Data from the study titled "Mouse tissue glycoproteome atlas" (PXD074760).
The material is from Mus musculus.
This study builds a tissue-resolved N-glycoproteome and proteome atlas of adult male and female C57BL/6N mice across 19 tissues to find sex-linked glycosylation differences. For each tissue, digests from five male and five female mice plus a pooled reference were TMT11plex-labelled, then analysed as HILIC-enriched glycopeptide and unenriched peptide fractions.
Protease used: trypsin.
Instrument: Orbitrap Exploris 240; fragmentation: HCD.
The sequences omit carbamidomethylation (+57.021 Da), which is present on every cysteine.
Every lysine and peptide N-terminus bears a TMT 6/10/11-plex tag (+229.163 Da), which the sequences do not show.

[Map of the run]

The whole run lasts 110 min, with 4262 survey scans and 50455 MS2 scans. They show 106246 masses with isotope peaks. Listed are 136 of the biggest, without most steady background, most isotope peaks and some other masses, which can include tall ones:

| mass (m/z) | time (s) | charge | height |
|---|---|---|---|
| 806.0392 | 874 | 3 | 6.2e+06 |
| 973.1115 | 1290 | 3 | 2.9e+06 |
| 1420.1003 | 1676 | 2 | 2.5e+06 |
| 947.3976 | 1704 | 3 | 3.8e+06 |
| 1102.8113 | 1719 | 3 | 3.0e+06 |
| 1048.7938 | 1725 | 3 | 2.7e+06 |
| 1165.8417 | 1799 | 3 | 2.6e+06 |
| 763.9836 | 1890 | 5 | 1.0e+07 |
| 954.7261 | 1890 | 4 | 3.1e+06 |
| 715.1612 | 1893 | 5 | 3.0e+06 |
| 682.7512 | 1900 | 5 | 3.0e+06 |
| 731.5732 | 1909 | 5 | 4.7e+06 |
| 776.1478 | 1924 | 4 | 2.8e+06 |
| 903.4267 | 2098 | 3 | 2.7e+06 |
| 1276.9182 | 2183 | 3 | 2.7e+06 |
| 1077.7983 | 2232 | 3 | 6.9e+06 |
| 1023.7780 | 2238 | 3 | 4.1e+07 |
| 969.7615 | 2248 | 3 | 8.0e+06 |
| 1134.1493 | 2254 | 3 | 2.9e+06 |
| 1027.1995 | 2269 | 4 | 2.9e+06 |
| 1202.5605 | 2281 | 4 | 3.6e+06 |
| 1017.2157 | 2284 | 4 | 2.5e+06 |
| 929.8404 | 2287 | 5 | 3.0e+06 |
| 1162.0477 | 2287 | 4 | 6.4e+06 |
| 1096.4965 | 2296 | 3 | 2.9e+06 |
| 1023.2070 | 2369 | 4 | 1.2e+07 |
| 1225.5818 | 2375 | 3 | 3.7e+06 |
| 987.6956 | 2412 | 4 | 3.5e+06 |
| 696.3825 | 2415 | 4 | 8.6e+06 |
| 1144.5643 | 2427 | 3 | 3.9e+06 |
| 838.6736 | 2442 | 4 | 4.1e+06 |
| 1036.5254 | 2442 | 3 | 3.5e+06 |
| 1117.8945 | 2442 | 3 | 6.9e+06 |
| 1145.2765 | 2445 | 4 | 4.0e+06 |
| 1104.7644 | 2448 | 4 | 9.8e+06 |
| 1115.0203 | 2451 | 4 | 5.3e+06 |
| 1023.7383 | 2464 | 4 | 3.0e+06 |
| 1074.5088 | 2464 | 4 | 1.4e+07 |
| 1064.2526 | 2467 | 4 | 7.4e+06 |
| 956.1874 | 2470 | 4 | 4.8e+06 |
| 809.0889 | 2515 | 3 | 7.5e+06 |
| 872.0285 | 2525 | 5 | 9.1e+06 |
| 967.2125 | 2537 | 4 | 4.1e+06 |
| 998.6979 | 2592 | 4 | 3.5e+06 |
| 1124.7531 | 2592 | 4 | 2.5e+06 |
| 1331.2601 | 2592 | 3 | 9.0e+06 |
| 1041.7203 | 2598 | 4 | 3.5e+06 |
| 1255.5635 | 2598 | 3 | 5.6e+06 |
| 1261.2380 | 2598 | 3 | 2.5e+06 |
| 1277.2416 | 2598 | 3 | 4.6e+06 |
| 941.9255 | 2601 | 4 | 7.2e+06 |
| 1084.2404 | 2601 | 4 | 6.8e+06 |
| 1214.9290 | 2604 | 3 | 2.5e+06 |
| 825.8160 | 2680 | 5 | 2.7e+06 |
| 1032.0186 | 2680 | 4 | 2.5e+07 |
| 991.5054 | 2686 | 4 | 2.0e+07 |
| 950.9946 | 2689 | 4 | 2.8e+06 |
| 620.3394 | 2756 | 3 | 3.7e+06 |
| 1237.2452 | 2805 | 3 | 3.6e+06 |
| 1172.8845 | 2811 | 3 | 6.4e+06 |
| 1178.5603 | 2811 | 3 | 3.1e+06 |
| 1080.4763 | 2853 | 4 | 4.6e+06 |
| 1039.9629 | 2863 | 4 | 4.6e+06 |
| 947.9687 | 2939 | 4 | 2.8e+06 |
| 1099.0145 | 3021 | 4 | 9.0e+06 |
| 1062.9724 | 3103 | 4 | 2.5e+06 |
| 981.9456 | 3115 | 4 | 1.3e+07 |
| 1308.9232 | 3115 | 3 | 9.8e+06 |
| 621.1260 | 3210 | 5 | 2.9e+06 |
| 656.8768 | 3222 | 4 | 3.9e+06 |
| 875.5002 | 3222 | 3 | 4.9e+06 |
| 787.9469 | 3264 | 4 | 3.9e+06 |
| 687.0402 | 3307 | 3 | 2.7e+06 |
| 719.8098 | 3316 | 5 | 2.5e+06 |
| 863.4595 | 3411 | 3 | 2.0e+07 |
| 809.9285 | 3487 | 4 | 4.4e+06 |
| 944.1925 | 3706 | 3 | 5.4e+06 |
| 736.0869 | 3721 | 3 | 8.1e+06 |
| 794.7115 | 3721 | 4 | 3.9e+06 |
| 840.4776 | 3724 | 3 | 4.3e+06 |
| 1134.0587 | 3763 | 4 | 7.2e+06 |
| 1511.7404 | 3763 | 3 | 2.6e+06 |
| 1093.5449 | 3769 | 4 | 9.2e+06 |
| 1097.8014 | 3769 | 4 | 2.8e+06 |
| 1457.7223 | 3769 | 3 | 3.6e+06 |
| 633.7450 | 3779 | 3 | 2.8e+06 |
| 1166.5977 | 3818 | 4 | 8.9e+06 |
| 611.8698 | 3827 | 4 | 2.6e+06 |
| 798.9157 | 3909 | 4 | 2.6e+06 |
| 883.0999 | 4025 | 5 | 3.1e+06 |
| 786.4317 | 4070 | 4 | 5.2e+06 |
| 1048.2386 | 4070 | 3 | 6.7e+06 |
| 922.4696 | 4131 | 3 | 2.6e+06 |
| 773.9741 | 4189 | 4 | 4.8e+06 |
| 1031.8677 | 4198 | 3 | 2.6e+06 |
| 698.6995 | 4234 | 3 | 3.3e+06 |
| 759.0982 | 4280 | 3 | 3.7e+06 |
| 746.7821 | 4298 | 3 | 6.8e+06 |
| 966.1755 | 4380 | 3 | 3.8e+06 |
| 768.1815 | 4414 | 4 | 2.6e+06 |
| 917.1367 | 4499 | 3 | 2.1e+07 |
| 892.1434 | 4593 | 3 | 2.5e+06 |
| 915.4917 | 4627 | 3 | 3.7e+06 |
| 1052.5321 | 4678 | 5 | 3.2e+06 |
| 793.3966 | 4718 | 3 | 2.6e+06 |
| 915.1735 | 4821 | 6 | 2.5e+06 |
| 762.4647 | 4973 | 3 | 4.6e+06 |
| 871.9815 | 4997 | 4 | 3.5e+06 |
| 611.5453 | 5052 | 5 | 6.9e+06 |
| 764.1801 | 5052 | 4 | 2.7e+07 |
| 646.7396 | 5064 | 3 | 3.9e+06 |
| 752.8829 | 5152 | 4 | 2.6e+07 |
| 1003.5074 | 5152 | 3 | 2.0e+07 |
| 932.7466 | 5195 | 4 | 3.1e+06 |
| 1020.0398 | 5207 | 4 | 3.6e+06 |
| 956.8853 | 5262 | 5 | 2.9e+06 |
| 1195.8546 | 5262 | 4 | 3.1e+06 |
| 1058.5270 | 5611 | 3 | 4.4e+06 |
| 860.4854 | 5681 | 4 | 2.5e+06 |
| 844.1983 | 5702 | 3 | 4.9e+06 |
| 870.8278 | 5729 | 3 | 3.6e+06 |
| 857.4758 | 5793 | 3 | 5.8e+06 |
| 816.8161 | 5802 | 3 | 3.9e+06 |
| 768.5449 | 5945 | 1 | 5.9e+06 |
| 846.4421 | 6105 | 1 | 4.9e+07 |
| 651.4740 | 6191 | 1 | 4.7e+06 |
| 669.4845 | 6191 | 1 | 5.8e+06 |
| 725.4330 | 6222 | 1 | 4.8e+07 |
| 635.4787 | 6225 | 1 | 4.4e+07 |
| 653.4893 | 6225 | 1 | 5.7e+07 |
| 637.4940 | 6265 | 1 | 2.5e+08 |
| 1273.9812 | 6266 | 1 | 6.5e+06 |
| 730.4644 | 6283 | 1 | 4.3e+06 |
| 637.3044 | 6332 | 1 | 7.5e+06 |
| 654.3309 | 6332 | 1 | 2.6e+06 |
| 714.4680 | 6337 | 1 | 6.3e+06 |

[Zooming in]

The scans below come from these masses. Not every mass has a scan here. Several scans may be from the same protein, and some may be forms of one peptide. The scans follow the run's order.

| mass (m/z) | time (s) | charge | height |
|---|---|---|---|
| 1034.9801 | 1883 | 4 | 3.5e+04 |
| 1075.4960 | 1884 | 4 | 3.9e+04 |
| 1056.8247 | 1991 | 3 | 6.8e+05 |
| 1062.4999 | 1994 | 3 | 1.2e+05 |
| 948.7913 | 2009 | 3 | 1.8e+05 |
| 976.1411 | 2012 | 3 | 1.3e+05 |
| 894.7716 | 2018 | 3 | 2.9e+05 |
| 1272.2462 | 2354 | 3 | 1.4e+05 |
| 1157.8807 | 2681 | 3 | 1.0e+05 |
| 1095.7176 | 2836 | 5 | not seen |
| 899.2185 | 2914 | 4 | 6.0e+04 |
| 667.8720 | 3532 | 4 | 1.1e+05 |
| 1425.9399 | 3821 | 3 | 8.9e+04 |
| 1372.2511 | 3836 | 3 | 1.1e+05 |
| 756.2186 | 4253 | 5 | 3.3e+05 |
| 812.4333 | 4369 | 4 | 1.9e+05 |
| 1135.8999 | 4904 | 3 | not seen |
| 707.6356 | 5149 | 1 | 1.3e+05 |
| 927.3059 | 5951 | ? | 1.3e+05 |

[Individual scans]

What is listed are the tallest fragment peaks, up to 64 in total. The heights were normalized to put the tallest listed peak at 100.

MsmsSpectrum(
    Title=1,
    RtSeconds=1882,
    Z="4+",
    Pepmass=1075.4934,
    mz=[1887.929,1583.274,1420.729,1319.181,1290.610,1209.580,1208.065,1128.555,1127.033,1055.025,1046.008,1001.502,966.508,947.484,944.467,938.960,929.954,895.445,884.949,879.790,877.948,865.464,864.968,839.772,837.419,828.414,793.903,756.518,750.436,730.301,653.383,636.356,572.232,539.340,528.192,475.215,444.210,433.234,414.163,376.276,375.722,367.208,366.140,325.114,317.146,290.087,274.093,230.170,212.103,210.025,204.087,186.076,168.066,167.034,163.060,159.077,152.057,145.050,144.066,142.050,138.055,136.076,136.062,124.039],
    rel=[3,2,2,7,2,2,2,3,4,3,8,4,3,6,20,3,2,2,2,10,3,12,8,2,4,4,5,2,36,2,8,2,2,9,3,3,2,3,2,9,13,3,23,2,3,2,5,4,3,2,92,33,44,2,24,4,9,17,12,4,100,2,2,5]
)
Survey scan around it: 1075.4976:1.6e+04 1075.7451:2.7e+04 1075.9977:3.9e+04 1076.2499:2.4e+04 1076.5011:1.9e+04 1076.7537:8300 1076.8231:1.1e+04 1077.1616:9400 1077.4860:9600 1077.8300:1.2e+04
Best match: SGNRPNVTEAQSVDPNYK, glycosylated (about 1865 Da of glycan, composition uncertain)
Assignment confidence: strong, 90%
Other candidates: none in contention
From: Alkaline phosphatase (Alpi, F8VPQ6)
Peak annotations:
* 136.076 = Imm-Y
* 138.055 = ox HexNAc fragment
* 144.066 = ox HexNAc fragment
* 168.066 = ox HexNAc-2H2O
* 186.076 = ox HexNAc-H2O
* 204.087 = ox HexNAc
* 212.103 = internal PN
* 230.170 = cleaved tag
* 366.140 = ox HexHexNAc
* 367.208 = y4-NH3 2+
* 375.722 = y4 2+
* 376.276 = y1
* 433.234 = y5 2+
* 444.210 = internal NVTE
* 528.192 = ox Hex2HexNAc
* 539.340 = y2
* 636.356 = y3-NH3
* 653.383 = y3
* 750.436 = y4
* 865.464 = y5
* 879.790 = Y1 3+
* 947.484 = Y2 3+
* 1001.502 = Y3 3+
* 1319.181 = Y1 2+
* 1420.729 = Y2 2+

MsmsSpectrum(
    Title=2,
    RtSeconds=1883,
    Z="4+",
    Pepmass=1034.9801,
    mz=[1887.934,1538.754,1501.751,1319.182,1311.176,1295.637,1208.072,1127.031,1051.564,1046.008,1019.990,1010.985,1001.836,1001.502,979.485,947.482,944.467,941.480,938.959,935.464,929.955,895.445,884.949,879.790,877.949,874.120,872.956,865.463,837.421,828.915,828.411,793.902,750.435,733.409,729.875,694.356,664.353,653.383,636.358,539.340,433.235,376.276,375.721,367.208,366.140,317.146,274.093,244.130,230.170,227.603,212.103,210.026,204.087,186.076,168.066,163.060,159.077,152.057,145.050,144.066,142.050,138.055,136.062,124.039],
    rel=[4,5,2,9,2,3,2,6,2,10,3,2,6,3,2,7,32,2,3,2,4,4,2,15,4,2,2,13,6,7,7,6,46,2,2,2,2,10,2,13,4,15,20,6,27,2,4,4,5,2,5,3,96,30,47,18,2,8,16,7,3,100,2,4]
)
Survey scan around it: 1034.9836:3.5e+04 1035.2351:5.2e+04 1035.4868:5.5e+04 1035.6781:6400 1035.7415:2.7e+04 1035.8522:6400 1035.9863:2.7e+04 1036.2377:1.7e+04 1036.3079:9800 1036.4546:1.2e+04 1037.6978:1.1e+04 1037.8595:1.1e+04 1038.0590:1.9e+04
Best match: SGNRPNVTEAQSVDPNYK with an N-glycan of about 1703 Da, composition not settled
Assignment confidence: strong, 90%
Other candidates: none in contention
From: Alkaline phosphatase (Alpi, F8VPQ6)
Peak annotations:
* 138.055 = ox HexNAc fragment
* 144.066 = ox HexNAc fragment
* 168.066 = ox HexNAc-2H2O
* 186.076 = ox HexNAc-H2O
* 204.087 = ox HexNAc
* 212.103 = internal PN
* 230.170 = cleaved tag
* 366.140 = ox HexHexNAc
* 367.208 = y4-NH3 2+
* 375.721 = y4 2+
* 376.276 = y1
* 433.235 = y5 2+
* 539.340 = y2
* 636.358 = y3-NH3
* 653.383 = y3
* 733.409 = y4-NH3
* 750.435 = y4
* 865.463 = y5
* 879.790 = Y1 3+
* 947.482 = Y2 3+
* 1001.502 = Y3 3+
* 1001.836 = Y3 3+ iso1
* 1051.564 = y7
* 1319.182 = Y1 2+
* 1501.751 = Y3 2+

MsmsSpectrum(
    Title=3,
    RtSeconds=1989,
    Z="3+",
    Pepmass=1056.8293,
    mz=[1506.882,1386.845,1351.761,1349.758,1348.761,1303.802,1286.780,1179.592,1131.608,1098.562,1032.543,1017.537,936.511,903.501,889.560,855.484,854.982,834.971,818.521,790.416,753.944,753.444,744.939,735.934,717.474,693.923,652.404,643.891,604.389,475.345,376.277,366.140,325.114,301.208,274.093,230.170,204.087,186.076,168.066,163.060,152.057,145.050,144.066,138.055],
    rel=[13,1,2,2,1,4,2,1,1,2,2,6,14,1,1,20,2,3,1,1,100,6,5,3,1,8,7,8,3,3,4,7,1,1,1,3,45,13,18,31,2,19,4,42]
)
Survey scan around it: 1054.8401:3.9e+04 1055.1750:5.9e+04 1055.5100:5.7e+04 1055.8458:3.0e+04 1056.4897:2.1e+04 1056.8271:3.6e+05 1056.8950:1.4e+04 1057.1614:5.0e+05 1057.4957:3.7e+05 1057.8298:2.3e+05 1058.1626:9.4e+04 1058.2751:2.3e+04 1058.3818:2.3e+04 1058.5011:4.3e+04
Best match: ANATIEVK, glycosylated (about 1865 Da of glycan, composition uncertain)
Assignment confidence: strong, 90%
Other candidates: none in contention
From: Neuroplastin (Nptn, P97300)
Peak annotations:
* 138.055 = ox HexNAc fragment
* 144.066 = ox HexNAc fragment
* 168.066 = ox HexNAc-2H2O
* 186.076 = ox HexNAc-H2O
* 204.087 = ox HexNAc
* 230.170 = cleaved tag
* 301.208 = b1
* 366.140 = ox HexHexNAc
* 376.277 = y1
* 475.345 = y2
* 604.389 = y3
* 652.404 = Y0 2+
* 717.474 = y4
* 753.944 = Y1 2+
* 818.521 = y5
* 855.484 = Y2 2+
* 889.560 = y6
* 936.511 = Y3 2+
* 1017.537 = Y4 2+
* 1098.562 = Y5 2+
* 1303.802 = Y0
* 1506.882 = Y1

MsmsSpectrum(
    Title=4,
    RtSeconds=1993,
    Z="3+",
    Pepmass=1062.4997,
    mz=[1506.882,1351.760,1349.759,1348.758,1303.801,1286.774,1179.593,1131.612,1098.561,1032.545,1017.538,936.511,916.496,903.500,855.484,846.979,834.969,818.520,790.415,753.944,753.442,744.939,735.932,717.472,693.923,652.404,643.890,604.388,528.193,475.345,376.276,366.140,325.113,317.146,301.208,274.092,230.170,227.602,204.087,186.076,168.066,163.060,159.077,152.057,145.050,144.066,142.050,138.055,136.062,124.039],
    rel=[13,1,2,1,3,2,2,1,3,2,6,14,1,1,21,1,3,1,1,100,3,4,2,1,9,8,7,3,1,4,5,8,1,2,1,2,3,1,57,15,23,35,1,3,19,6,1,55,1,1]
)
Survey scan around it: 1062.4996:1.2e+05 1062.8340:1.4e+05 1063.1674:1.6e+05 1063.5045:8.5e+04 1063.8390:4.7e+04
Best match: ANATIEVK, glycosylated (about 1882 Da of glycan, composition uncertain)
Assignment confidence: strong, 90%
Other candidates: none in contention
From: Neuroplastin (Nptn, P97300)
Peak annotations:
* 138.055 = ox HexNAc fragment
* 144.066 = ox HexNAc fragment
* 168.066 = ox HexNAc-2H2O
* 186.076 = ox HexNAc-H2O
* 204.087 = ox HexNAc
* 230.170 = cleaved tag
* 274.092 = ox NeuAc-H2O
* 301.208 = b1
* 366.140 = ox HexHexNAc
* 376.276 = y1
* 475.345 = y2
* 528.193 = ox Hex2HexNAc
* 604.388 = y3
* 652.404 = Y0 2+
* 717.472 = y4
* 753.944 = Y1 2+
* 818.520 = y5
* 855.484 = Y2 2+
* 936.511 = Y3 2+
* 1017.538 = Y4 2+
* 1098.561 = Y5 2+
* 1303.801 = Y0
* 1506.882 = Y1

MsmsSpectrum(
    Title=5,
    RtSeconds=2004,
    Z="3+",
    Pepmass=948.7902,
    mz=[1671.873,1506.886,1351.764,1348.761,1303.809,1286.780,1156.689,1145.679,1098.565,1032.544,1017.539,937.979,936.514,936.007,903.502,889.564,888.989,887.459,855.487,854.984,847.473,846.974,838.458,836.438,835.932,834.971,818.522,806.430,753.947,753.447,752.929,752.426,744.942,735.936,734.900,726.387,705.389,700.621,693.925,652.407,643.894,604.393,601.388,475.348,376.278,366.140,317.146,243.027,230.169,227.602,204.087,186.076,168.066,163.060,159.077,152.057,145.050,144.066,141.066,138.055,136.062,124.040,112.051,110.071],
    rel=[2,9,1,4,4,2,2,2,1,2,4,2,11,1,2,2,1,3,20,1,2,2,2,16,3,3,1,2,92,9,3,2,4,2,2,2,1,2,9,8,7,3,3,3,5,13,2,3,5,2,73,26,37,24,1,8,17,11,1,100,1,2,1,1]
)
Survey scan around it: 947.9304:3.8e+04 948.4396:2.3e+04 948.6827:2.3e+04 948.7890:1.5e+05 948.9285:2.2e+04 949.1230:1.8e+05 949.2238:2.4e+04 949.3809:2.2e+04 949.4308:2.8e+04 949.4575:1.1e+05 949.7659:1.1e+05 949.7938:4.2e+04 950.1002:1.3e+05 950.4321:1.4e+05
Best match: ANATIEVK, glycosylated (about 1541 Da of glycan, composition uncertain)
Assignment confidence: strong, 90%
Other candidates: none in contention
From: Neuroplastin (Nptn, P97300)
Peak annotations:
* 138.055 = ox HexNAc fragment
* 144.066 = ox HexNAc fragment
* 168.066 = ox HexNAc-2H2O
* 186.076 = ox HexNAc-H2O
* 204.087 = ox HexNAc
* 366.140 = ox HexHexNAc
* 376.278 = y1
* 475.348 = y2
* 604.393 = y3
* 652.407 = Y0 2+
* 753.947 = Y1 2+
* 818.522 = y5
* 855.487 = Y2 2+
* 889.564 = y6
* 936.514 = Y3 2+
* 1017.539 = Y4 2+
* 1098.565 = Y5 2+
* 1303.809 = Y0
* 1506.886 = Y1

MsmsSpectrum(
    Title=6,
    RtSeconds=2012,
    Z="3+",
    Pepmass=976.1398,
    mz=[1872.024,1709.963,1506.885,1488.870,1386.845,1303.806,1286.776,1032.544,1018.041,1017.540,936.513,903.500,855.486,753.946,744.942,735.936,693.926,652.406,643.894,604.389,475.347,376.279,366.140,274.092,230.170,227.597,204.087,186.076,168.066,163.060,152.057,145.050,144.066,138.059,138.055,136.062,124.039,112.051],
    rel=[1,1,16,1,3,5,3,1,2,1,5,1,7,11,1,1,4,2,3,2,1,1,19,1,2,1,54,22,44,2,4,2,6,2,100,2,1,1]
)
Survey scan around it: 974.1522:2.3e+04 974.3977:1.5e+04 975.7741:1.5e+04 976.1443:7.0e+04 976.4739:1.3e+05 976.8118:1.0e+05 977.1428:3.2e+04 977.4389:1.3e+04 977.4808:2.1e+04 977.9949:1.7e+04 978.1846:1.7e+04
Best match: ANATIEVK with an N-glycan of about 1623 Da, composition not settled
Assignment confidence: strong, 90%
Other candidates: none in contention
From: Neuroplastin (Nptn, P97300)
Peak annotations:
* 138.055 = ox HexNAc fragment
* 144.066 = ox HexNAc fragment
* 168.066 = ox HexNAc-2H2O
* 186.076 = ox HexNAc-H2O
* 204.087 = ox HexNAc
* 230.170 = cleaved tag
* 366.140 = ox HexHexNAc
* 376.279 = y1
* 475.347 = y2
* 604.389 = y3
* 652.406 = Y0 2+
* 753.946 = Y1 2+
* 855.486 = Y2 2+
* 936.513 = Y3 2+
* 1017.540 = Y4 2+
* 1018.041 = Y4 2+ iso1
* 1303.806 = Y0
* 1506.885 = Y1
* 1709.963 = Y2
* 1872.024 = Y3

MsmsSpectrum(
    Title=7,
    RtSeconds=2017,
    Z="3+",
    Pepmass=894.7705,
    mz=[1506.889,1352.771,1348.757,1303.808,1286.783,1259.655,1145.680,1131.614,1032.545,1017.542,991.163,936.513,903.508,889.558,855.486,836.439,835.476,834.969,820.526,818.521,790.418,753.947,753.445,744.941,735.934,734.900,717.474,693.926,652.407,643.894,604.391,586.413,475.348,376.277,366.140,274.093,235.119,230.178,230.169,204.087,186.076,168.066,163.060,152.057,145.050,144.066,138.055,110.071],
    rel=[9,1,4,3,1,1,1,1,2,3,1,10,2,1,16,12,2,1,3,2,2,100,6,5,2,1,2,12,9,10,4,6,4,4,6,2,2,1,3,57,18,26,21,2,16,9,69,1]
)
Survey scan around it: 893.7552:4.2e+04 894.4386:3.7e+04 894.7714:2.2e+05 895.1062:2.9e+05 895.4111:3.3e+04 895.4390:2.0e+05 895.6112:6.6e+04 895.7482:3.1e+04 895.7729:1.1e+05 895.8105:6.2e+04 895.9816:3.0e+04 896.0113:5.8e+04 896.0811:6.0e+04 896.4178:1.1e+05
Best match: ANATIEVK, glycosylated (about 1378 Da of glycan, composition uncertain)
Assignment confidence: strong, 90%
Other candidates: none in contention
From: Neuroplastin (Nptn, P97300)
Peak annotations:
* 138.055 = ox HexNAc fragment
* 144.066 = ox HexNAc fragment
* 168.066 = ox HexNAc-2H2O
* 186.076 = ox HexNAc-H2O
* 204.087 = ox HexNAc
* 230.169 = cleaved tag
* 366.140 = ox HexHexNAc
* 376.277 = y1
* 475.348 = y2
* 604.391 = y3
* 652.407 = Y0 2+
* 717.474 = y4
* 753.947 = Y1 2+
* 818.521 = y5
* 855.486 = Y2 2+
* 889.558 = y6
* 936.513 = Y3 2+
* 1017.542 = Y4 2+
* 1303.808 = Y0
* 1506.889 = Y1

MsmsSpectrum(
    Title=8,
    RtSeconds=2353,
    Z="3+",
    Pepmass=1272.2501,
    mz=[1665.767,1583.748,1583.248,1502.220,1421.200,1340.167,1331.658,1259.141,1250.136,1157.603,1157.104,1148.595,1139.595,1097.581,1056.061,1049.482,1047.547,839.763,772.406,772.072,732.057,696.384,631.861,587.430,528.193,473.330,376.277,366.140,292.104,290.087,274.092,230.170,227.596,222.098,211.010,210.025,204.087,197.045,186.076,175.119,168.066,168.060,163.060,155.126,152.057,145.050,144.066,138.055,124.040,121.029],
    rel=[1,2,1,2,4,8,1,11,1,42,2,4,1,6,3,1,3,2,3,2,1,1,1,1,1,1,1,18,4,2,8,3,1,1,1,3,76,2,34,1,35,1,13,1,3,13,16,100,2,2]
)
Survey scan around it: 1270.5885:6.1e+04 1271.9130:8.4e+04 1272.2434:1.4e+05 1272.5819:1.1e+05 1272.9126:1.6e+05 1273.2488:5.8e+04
Best match: KENGVFEEISNSSGR plus an N-glycan near 1703 Da; its composition is open, taking the precursor as the M+1 isotope peak
Assignment confidence: strong, 90%
Other candidates: none in contention
From: Neuroplastin (Nptn, P97300)
Peak annotations:
* 138.055 = ox HexNAc fragment
* 144.066 = ox HexNAc fragment
* 168.066 = ox HexNAc-2H2O
* 175.119 = y1
* 186.076 = ox HexNAc-H2O
* 204.087 = ox HexNAc
* 230.170 = cleaved tag
* 366.140 = ox HexHexNAc
* 528.193 = ox Hex2HexNAc
* 587.430 = b1
* 631.861 = b7 2+
* 696.384 = b8 2+
* 772.072 = Y1 3+
* 772.406 = Y1 3+ iso1
* 839.763 = Y2 3+
* 1056.061 = Y0 2+
* 1157.603 = Y1 2+
* 1259.141 = Y2 2+
* 1340.167 = Y3 2+
* 1421.200 = Y4 2+
* 1502.220 = Y5 2+

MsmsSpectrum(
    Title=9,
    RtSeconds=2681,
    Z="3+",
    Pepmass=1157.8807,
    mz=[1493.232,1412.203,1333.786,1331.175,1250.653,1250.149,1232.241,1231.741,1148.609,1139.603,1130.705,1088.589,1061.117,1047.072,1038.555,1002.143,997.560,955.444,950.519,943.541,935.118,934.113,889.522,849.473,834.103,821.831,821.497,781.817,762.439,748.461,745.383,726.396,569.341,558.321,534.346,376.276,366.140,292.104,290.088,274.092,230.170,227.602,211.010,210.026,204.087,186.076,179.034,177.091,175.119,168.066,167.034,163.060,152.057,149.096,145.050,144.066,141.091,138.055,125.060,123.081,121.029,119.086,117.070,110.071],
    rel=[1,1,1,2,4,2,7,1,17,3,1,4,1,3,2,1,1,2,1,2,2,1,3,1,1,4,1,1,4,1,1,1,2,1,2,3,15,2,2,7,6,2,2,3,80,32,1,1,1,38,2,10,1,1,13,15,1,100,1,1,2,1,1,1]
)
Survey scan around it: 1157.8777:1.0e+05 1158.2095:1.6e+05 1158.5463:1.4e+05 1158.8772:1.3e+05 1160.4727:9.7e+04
Best match: RGDLNINMTSPMGTK with an N-glycan of about 1379 Da, composition not settled
Assignment confidence: strong, 90%
Other candidates: none in contention
From: Neuroendocrine convertase 2 (Pcsk2, P21661)
Peak annotations:
* 138.055 = ox HexNAc fragment
* 144.066 = ox HexNAc fragment
* 168.066 = ox HexNAc-2H2O
* 186.076 = ox HexNAc-H2O
* 204.087 = ox HexNAc
* 230.170 = cleaved tag
* 366.140 = ox HexHexNAc
* 376.276 = y1
* 534.346 = y3
* 558.321 = b3
* 762.439 = y5
* 849.473 = y6
* 950.519 = y7
* 1047.072 = Y0 2+
* 1148.609 = Y1 2+
* 1250.149 = Y2 2+
* 1250.653 = Y2 2+ iso1
* 1331.175 = Y3 2+
* 1412.203 = Y4 2+
* 1493.232 = Y5 2+

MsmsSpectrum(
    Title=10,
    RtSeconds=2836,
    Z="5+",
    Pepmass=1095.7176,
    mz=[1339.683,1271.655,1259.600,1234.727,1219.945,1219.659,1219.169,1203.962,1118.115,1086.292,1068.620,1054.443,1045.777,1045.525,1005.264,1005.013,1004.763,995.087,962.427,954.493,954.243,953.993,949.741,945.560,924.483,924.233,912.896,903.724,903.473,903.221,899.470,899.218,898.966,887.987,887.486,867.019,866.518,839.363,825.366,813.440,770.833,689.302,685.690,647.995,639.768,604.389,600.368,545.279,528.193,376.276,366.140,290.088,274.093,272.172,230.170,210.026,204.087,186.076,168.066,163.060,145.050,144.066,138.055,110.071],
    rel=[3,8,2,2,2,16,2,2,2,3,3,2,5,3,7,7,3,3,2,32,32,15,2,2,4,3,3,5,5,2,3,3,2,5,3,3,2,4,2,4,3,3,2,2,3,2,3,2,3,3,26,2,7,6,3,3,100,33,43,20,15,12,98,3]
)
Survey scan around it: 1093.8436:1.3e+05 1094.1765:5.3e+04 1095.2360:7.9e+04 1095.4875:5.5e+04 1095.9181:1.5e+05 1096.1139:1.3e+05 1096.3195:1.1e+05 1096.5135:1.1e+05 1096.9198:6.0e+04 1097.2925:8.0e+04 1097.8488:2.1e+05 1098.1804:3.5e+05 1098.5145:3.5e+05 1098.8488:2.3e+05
Best match: AEDSGEYHCVYHFVSAPKANATIEVK plus an N-glycan near 1865 Da; its composition is open
Assignment confidence: strong, 90%
Other candidates: none in contention
From: Neuroplastin (Nptn, P97300)
Peak annotations:
* 110.071 = Imm-H
* 138.055 = ox HexNAc fragment
* 144.066 = ox HexNAc fragment
* 168.066 = ox HexNAc-2H2O
* 186.076 = ox HexNAc-H2O
* 204.087 = ox HexNAc
* 230.170 = cleaved tag
* 366.140 = ox HexHexNAc
* 376.276 = y1
* 528.193 = ox Hex2HexNAc
* 545.279 = b3
* 604.389 = y3
* 639.768 = b9 2+
* 689.302 = b10 2+
* 770.833 = b11 2+
* 839.363 = b12 2+
* 903.221 = Y0 4+
* 903.473 = Y0 4+ iso1
* 903.724 = Y0 4+ iso2
* 912.896 = b13 2+
* 953.993 = Y1 4+
* 954.243 = Y1 4+ iso1
* 954.493 = Y1 4+ iso2
* 962.427 = b14 2+
* 1004.763 = Y2 4+
* 1005.013 = Y2 4+ iso1
* 1005.264 = Y2 4+ iso2
* 1203.962 = Y0 3+
* 1271.655 = Y1 3+

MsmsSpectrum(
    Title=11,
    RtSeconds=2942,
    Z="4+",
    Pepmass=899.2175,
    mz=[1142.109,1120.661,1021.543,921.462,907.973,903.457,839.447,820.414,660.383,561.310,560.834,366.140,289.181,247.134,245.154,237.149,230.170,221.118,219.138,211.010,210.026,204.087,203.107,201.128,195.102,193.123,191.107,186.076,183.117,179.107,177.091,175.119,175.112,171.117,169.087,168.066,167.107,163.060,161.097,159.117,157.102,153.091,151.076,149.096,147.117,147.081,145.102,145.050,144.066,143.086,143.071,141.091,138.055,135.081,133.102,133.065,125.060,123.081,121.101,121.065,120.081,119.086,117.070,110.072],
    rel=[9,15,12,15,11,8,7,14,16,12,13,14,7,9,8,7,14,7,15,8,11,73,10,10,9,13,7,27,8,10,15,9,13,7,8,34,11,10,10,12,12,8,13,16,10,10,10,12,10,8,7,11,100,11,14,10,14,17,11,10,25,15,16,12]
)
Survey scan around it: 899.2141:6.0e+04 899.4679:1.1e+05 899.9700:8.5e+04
Best match: TETVCTFQDGALVQHQQWDGKESTITR
Assignment confidence: strong, 90%
Other candidates: none in contention
From: Fatty acid-binding protein 5 (Fabp5, Q05816)
Peak annotations:
* 110.072 = Imm-H
* 120.081 = Imm-F
* 175.119 = y1
* 230.170 = cleaved tag
* 560.834 = y8 2+
* 561.310 = b3
* 660.383 = b4
* 820.414 = b5
* 839.447 = y12 2+
* 903.457 = b6-H2O
* 907.973 = y13 2+
* 921.462 = b6
* 1021.543 = y15 2+
* 1120.661 = y8
* 1142.109 = y18 2+

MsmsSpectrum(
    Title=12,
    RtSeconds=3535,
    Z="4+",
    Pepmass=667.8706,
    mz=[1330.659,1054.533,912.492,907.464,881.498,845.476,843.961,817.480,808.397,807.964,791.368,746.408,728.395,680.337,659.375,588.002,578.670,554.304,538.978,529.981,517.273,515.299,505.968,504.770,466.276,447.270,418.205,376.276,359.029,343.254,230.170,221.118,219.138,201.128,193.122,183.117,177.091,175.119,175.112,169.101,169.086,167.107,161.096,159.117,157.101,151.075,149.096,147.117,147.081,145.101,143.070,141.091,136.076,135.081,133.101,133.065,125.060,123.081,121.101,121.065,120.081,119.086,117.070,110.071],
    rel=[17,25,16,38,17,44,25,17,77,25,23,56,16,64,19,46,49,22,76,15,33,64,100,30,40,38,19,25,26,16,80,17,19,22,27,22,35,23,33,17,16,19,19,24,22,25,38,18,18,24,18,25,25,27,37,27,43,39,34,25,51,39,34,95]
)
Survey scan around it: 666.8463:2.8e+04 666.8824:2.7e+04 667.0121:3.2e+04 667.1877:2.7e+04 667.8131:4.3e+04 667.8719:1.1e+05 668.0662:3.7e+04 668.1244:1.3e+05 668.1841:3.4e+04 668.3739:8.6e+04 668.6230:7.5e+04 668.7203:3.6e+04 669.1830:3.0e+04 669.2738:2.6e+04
Best match: IVGCSVHKGFAFVQYVNER
Assignment confidence: very strong, 99%
Other candidates: none in contention
From: Heterogeneous nuclear ribonucleoproteins C1/C2 (Hnrnpc, Q9Z204)
Peak annotations:
* 110.071 = Imm-H
* 120.081 = Imm-F
* 136.076 = Imm-Y
* 175.119 = y1
* 230.170 = cleaved tag
* 343.254 = b1
* 418.205 = y3
* 447.270 = b8 3+
* 466.276 = b9 3+
* 515.299 = b10 3+
* 517.273 = y4
* 538.978 = b11 3+
* 588.002 = b12 3+
* 659.375 = b4
* 680.337 = y5
* 728.395 = b5-H2O
* 746.408 = b5
* 791.368 = y6-NH3
* 807.964 = b11 2+
* 808.397 = y6
* 817.480 = a6
* 843.961 = y12 2+
* 845.476 = b6
* 881.498 = b12 2+
* 907.464 = y7
* 912.492 = y13 2+
* 1054.533 = y8

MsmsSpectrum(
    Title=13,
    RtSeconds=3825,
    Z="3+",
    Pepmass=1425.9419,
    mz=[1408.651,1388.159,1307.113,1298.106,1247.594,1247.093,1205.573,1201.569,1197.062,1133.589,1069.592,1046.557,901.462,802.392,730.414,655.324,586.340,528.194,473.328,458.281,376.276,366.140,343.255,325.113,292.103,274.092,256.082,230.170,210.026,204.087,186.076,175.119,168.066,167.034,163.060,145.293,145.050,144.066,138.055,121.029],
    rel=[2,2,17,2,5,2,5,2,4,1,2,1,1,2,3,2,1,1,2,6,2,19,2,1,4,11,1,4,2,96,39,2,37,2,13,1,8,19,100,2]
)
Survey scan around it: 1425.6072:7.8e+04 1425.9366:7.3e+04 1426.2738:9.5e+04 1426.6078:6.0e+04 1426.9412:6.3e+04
Best match: LDQCNTTFGNEVFSVMYR, glycosylated (about 1865 Da of glycan, composition uncertain), taking the precursor as the M+1 isotope peak
Assignment confidence: strong, 90%
Other candidates: none in contention
From: Alkaline phosphatase (Alpi, F8VPQ6)
Peak annotations:
* 138.055 = ox HexNAc fragment
* 144.066 = ox HexNAc fragment
* 168.066 = ox HexNAc-2H2O
* 175.119 = y1
* 186.076 = ox HexNAc-H2O
* 204.087 = ox HexNAc
* 230.170 = cleaved tag
* 343.255 = b1
* 366.140 = ox HexHexNAc
* 458.281 = b2
* 528.194 = ox Hex2HexNAc
* 586.340 = b3
* 655.324 = y5
* 802.392 = y6
* 901.462 = y7
* 1201.569 = y10
* 1205.573 = Y0 2+
* 1307.113 = Y1 2+
* 1408.651 = Y2 2+

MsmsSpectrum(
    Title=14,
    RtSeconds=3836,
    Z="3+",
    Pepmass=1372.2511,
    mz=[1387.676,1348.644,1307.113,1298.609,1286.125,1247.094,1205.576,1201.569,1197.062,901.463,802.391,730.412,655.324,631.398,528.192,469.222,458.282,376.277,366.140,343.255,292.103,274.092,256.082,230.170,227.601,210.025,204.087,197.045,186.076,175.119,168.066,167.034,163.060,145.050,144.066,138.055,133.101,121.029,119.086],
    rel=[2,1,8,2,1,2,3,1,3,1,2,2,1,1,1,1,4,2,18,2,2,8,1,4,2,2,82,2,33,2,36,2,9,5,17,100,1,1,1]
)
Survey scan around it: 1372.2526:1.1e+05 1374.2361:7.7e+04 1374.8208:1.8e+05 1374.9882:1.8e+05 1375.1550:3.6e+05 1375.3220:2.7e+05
Best match: LDQCNTTFGNEVFSVMYR with an N-glycan of about 1703 Da, composition not settled, taking the precursor as the M+2 isotope peak
Assignment confidence: strong, 90%
Other candidates: none in contention
From: Alkaline phosphatase (Alpi, F8VPQ6)
Peak annotations:
* 138.055 = ox HexNAc fragment
* 144.066 = ox HexNAc fragment
* 168.066 = ox HexNAc-2H2O
* 175.119 = y1
* 186.076 = ox HexNAc-H2O
* 204.087 = ox HexNAc
* 230.170 = cleaved tag
* 343.255 = b1
* 366.140 = ox HexHexNAc
* 458.282 = b2
* 469.222 = y3
* 528.192 = ox Hex2HexNAc
* 655.324 = y5
* 802.391 = y6
* 901.463 = y7
* 1201.569 = y10
* 1205.576 = Y0 2+
* 1307.113 = Y1 2+
* 1348.644 = y11

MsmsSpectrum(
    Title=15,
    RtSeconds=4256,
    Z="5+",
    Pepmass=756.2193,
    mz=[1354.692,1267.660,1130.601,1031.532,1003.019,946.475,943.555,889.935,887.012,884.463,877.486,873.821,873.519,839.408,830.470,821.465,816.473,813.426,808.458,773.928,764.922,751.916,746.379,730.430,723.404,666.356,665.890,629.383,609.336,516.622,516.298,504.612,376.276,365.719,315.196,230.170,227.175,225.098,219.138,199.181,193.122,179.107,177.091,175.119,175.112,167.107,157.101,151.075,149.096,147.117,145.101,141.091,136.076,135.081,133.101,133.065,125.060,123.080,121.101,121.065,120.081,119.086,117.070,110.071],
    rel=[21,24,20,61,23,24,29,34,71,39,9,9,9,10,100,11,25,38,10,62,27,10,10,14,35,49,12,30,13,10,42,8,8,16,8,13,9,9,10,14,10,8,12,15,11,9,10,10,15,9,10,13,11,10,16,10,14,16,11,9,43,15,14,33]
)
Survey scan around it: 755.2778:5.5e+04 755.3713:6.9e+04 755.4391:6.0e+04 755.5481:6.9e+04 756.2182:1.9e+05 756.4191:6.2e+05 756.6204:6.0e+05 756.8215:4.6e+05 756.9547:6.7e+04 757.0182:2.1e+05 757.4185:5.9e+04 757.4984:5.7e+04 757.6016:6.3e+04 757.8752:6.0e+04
Best match: ASQLTNEKDTLILITADHSHVFAFGGYTLR
Assignment confidence: very strong, 99%
Other candidates: none in contention
From: Alkaline phosphatase (Alpi, F8VPQ6)
Peak annotations:
* 110.071 = Imm-H
* 120.081 = Imm-F
* 136.076 = Imm-Y
* 175.119 = y1
* 199.181 = internal LI-CO
* 225.098 = internal HS
* 227.175 = internal LI
* 230.170 = cleaved tag
* 516.298 = b3
* 609.336 = y5
* 629.383 = b4
* 665.890 = b8 2+
* 666.356 = y6
* 723.404 = b9 2+
* 730.430 = b5
* 746.379 = y13 2+
* 764.922 = b10-H2O 2+
* 773.928 = b10 2+
* 808.458 = b18 3+
* 813.426 = y7
* 821.465 = b11-H2O 2+
* 830.470 = b11 2+
* 839.408 = y15 2+
* 884.463 = y8
* 887.012 = b12 2+
* 889.935 = y16 2+
* 943.555 = b13 2+
* 946.475 = y17 2+
* 1003.019 = y18 2+
* 1031.532 = y9
* 1130.601 = y10
* 1267.660 = y11
* 1354.692 = y12

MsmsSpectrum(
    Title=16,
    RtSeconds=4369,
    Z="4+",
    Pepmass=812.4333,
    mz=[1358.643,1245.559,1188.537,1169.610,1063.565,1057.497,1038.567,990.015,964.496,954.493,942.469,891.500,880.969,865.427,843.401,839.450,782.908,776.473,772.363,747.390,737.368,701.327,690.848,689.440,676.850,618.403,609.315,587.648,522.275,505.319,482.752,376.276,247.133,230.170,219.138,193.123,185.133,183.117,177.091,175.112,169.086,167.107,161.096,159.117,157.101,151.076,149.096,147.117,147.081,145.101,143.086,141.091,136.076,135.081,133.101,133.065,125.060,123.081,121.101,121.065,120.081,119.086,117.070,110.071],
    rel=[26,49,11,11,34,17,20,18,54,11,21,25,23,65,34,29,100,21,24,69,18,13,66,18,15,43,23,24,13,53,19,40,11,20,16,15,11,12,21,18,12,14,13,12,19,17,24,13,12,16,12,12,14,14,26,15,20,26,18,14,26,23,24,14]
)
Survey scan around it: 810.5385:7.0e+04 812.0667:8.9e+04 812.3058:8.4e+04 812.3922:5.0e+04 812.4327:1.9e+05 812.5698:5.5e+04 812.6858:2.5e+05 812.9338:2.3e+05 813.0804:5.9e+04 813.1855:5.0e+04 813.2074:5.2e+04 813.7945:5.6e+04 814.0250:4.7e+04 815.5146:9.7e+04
Best match: IDQGHHAGTAYLALTEAVMFDSAIEK
Assignment confidence: very strong, 99%
Other candidates: none in contention
From: Alkaline phosphatase (Alpi, F8VPQ6)
Peak annotations:
* 110.071 = Imm-H
* 120.081 = Imm-F
* 136.076 = Imm-Y
* 230.170 = cleaved tag
* 376.276 = y1
* 505.319 = y2
* 522.275 = b13 3+
* 609.315 = b10 2+
* 618.403 = y3
* 689.440 = y4
* 690.848 = b11 2+
* 747.390 = b12 2+
* 776.473 = y5
* 782.908 = b13 2+
* 839.450 = b14 2+
* 880.969 = b15-H2O 2+
* 891.500 = y6
* 954.493 = b16 2+
* 990.015 = b17 2+
* 1038.567 = y7
* 1169.610 = y8

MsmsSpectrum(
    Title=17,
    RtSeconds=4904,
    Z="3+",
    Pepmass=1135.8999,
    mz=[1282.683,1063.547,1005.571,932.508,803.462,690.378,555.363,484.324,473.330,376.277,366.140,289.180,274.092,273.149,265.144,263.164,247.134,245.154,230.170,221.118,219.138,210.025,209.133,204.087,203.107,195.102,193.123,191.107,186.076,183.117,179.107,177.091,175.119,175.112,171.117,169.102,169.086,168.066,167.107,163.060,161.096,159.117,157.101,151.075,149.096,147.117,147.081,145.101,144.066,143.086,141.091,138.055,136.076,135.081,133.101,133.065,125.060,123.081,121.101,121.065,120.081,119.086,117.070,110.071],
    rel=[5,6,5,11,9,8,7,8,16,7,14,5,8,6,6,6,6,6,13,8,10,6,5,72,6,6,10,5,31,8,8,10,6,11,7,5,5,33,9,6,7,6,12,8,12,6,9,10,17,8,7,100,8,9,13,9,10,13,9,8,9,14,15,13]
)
Best match: NQAFIEMNTEEAANTMVNYYTSVAPVLR
Assignment confidence: strong, 90%
Other candidates: none in contention
From: Polypyrimidine tract-binding protein 1 (Ptbp1, P17225)
Peak annotations:
* 120.081 = Imm-F
* 136.076 = Imm-Y
* 175.119 = y1
* 230.170 = cleaved tag
* 484.324 = y4
* 555.363 = y5
* 690.378 = b4
* 803.462 = b5
* 932.508 = b6
* 1005.571 = y9
* 1063.547 = b7
* 1282.683 = y11

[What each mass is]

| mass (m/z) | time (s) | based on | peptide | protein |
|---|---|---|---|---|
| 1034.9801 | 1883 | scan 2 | SGNRPNVTEAQSVDPNYK, glycosylated (about 1703 Da of glycan, composition uncertain) | Alpi |
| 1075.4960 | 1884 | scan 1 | SGNRPNVTEAQSVDPNYK carrying about 1865 Da of N-glycan of unsettled composition | Alpi |
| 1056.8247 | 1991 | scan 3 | ANATIEVK, glycosylated (about 1865 Da of glycan, composition uncertain) | Nptn |
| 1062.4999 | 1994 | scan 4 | ANATIEVK plus an N-glycan near 1882 Da; its composition is open | Nptn |
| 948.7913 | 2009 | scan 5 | ANATIEVK, glycosylated (about 1541 Da of glycan, composition uncertain) | Nptn |
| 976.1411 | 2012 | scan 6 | ANATIEVK, glycosylated (about 1623 Da of glycan, composition uncertain) | Nptn |
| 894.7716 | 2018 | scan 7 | ANATIEVK carrying about 1378 Da of N-glycan of unsettled composition | Nptn |
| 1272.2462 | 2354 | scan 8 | KENGVFEEISNSSGR with an N-glycan of about 1703 Da, composition not settled, taking the precursor as the M+1 isotope peak | Nptn |
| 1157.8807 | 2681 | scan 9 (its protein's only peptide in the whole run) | RGDLNINMTSPMGTK, glycosylated (about 1379 Da of glycan, composition uncertain) | Pcsk2 (rests on one peptide) |
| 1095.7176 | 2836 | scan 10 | AEDSGEYHCVYHFVSAPKANATIEVK, glycosylated (about 1865 Da of glycan, composition uncertain) | Nptn |
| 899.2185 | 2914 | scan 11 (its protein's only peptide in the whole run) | TETVCTFQDGALVQHQQWDGKESTITR | Fabp5 (rests on one peptide) |
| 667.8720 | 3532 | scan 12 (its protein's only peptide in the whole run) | IVGCSVHKGFAFVQYVNER | Hnrnpc (rests on one peptide) |
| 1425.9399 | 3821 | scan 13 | LDQCNTTFGNEVFSVMYR plus an N-glycan near 1865 Da; its composition is open, taking the precursor as the M+1 isotope peak | Alpi |
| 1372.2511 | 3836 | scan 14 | LDQCNTTFGNEVFSVMYR plus an N-glycan near 1703 Da; its composition is open, taking the precursor as the M+2 isotope peak | Alpi |
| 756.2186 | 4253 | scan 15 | ASQLTNEKDTLILITADHSHVFAFGGYTLR | Alpi |
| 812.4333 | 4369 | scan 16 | IDQGHHAGTAYLALTEAVMFDSAIEK | Alpi |
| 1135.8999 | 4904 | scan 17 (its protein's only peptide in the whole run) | NQAFIEMNTEEAANTMVNYYTSVAPVLR | Ptbp1 (rests on one peptide) |
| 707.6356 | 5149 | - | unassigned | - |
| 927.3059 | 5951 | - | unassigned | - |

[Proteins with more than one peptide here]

- Scans 1, 2, 13, 14, 15 and 16: 4 peptides of Alkaline phosphatase (Alpi, F8VPQ6). These scans cover residues 138-155, 335-390 and 423-440 of its 554 residues.
- Scans 3, 4, 5, 6, 7, 8 and 10: 3 peptides of Neuroplastin (Nptn, P97300). These scans cover residues 209-234 and 273-287 of its 397 residues.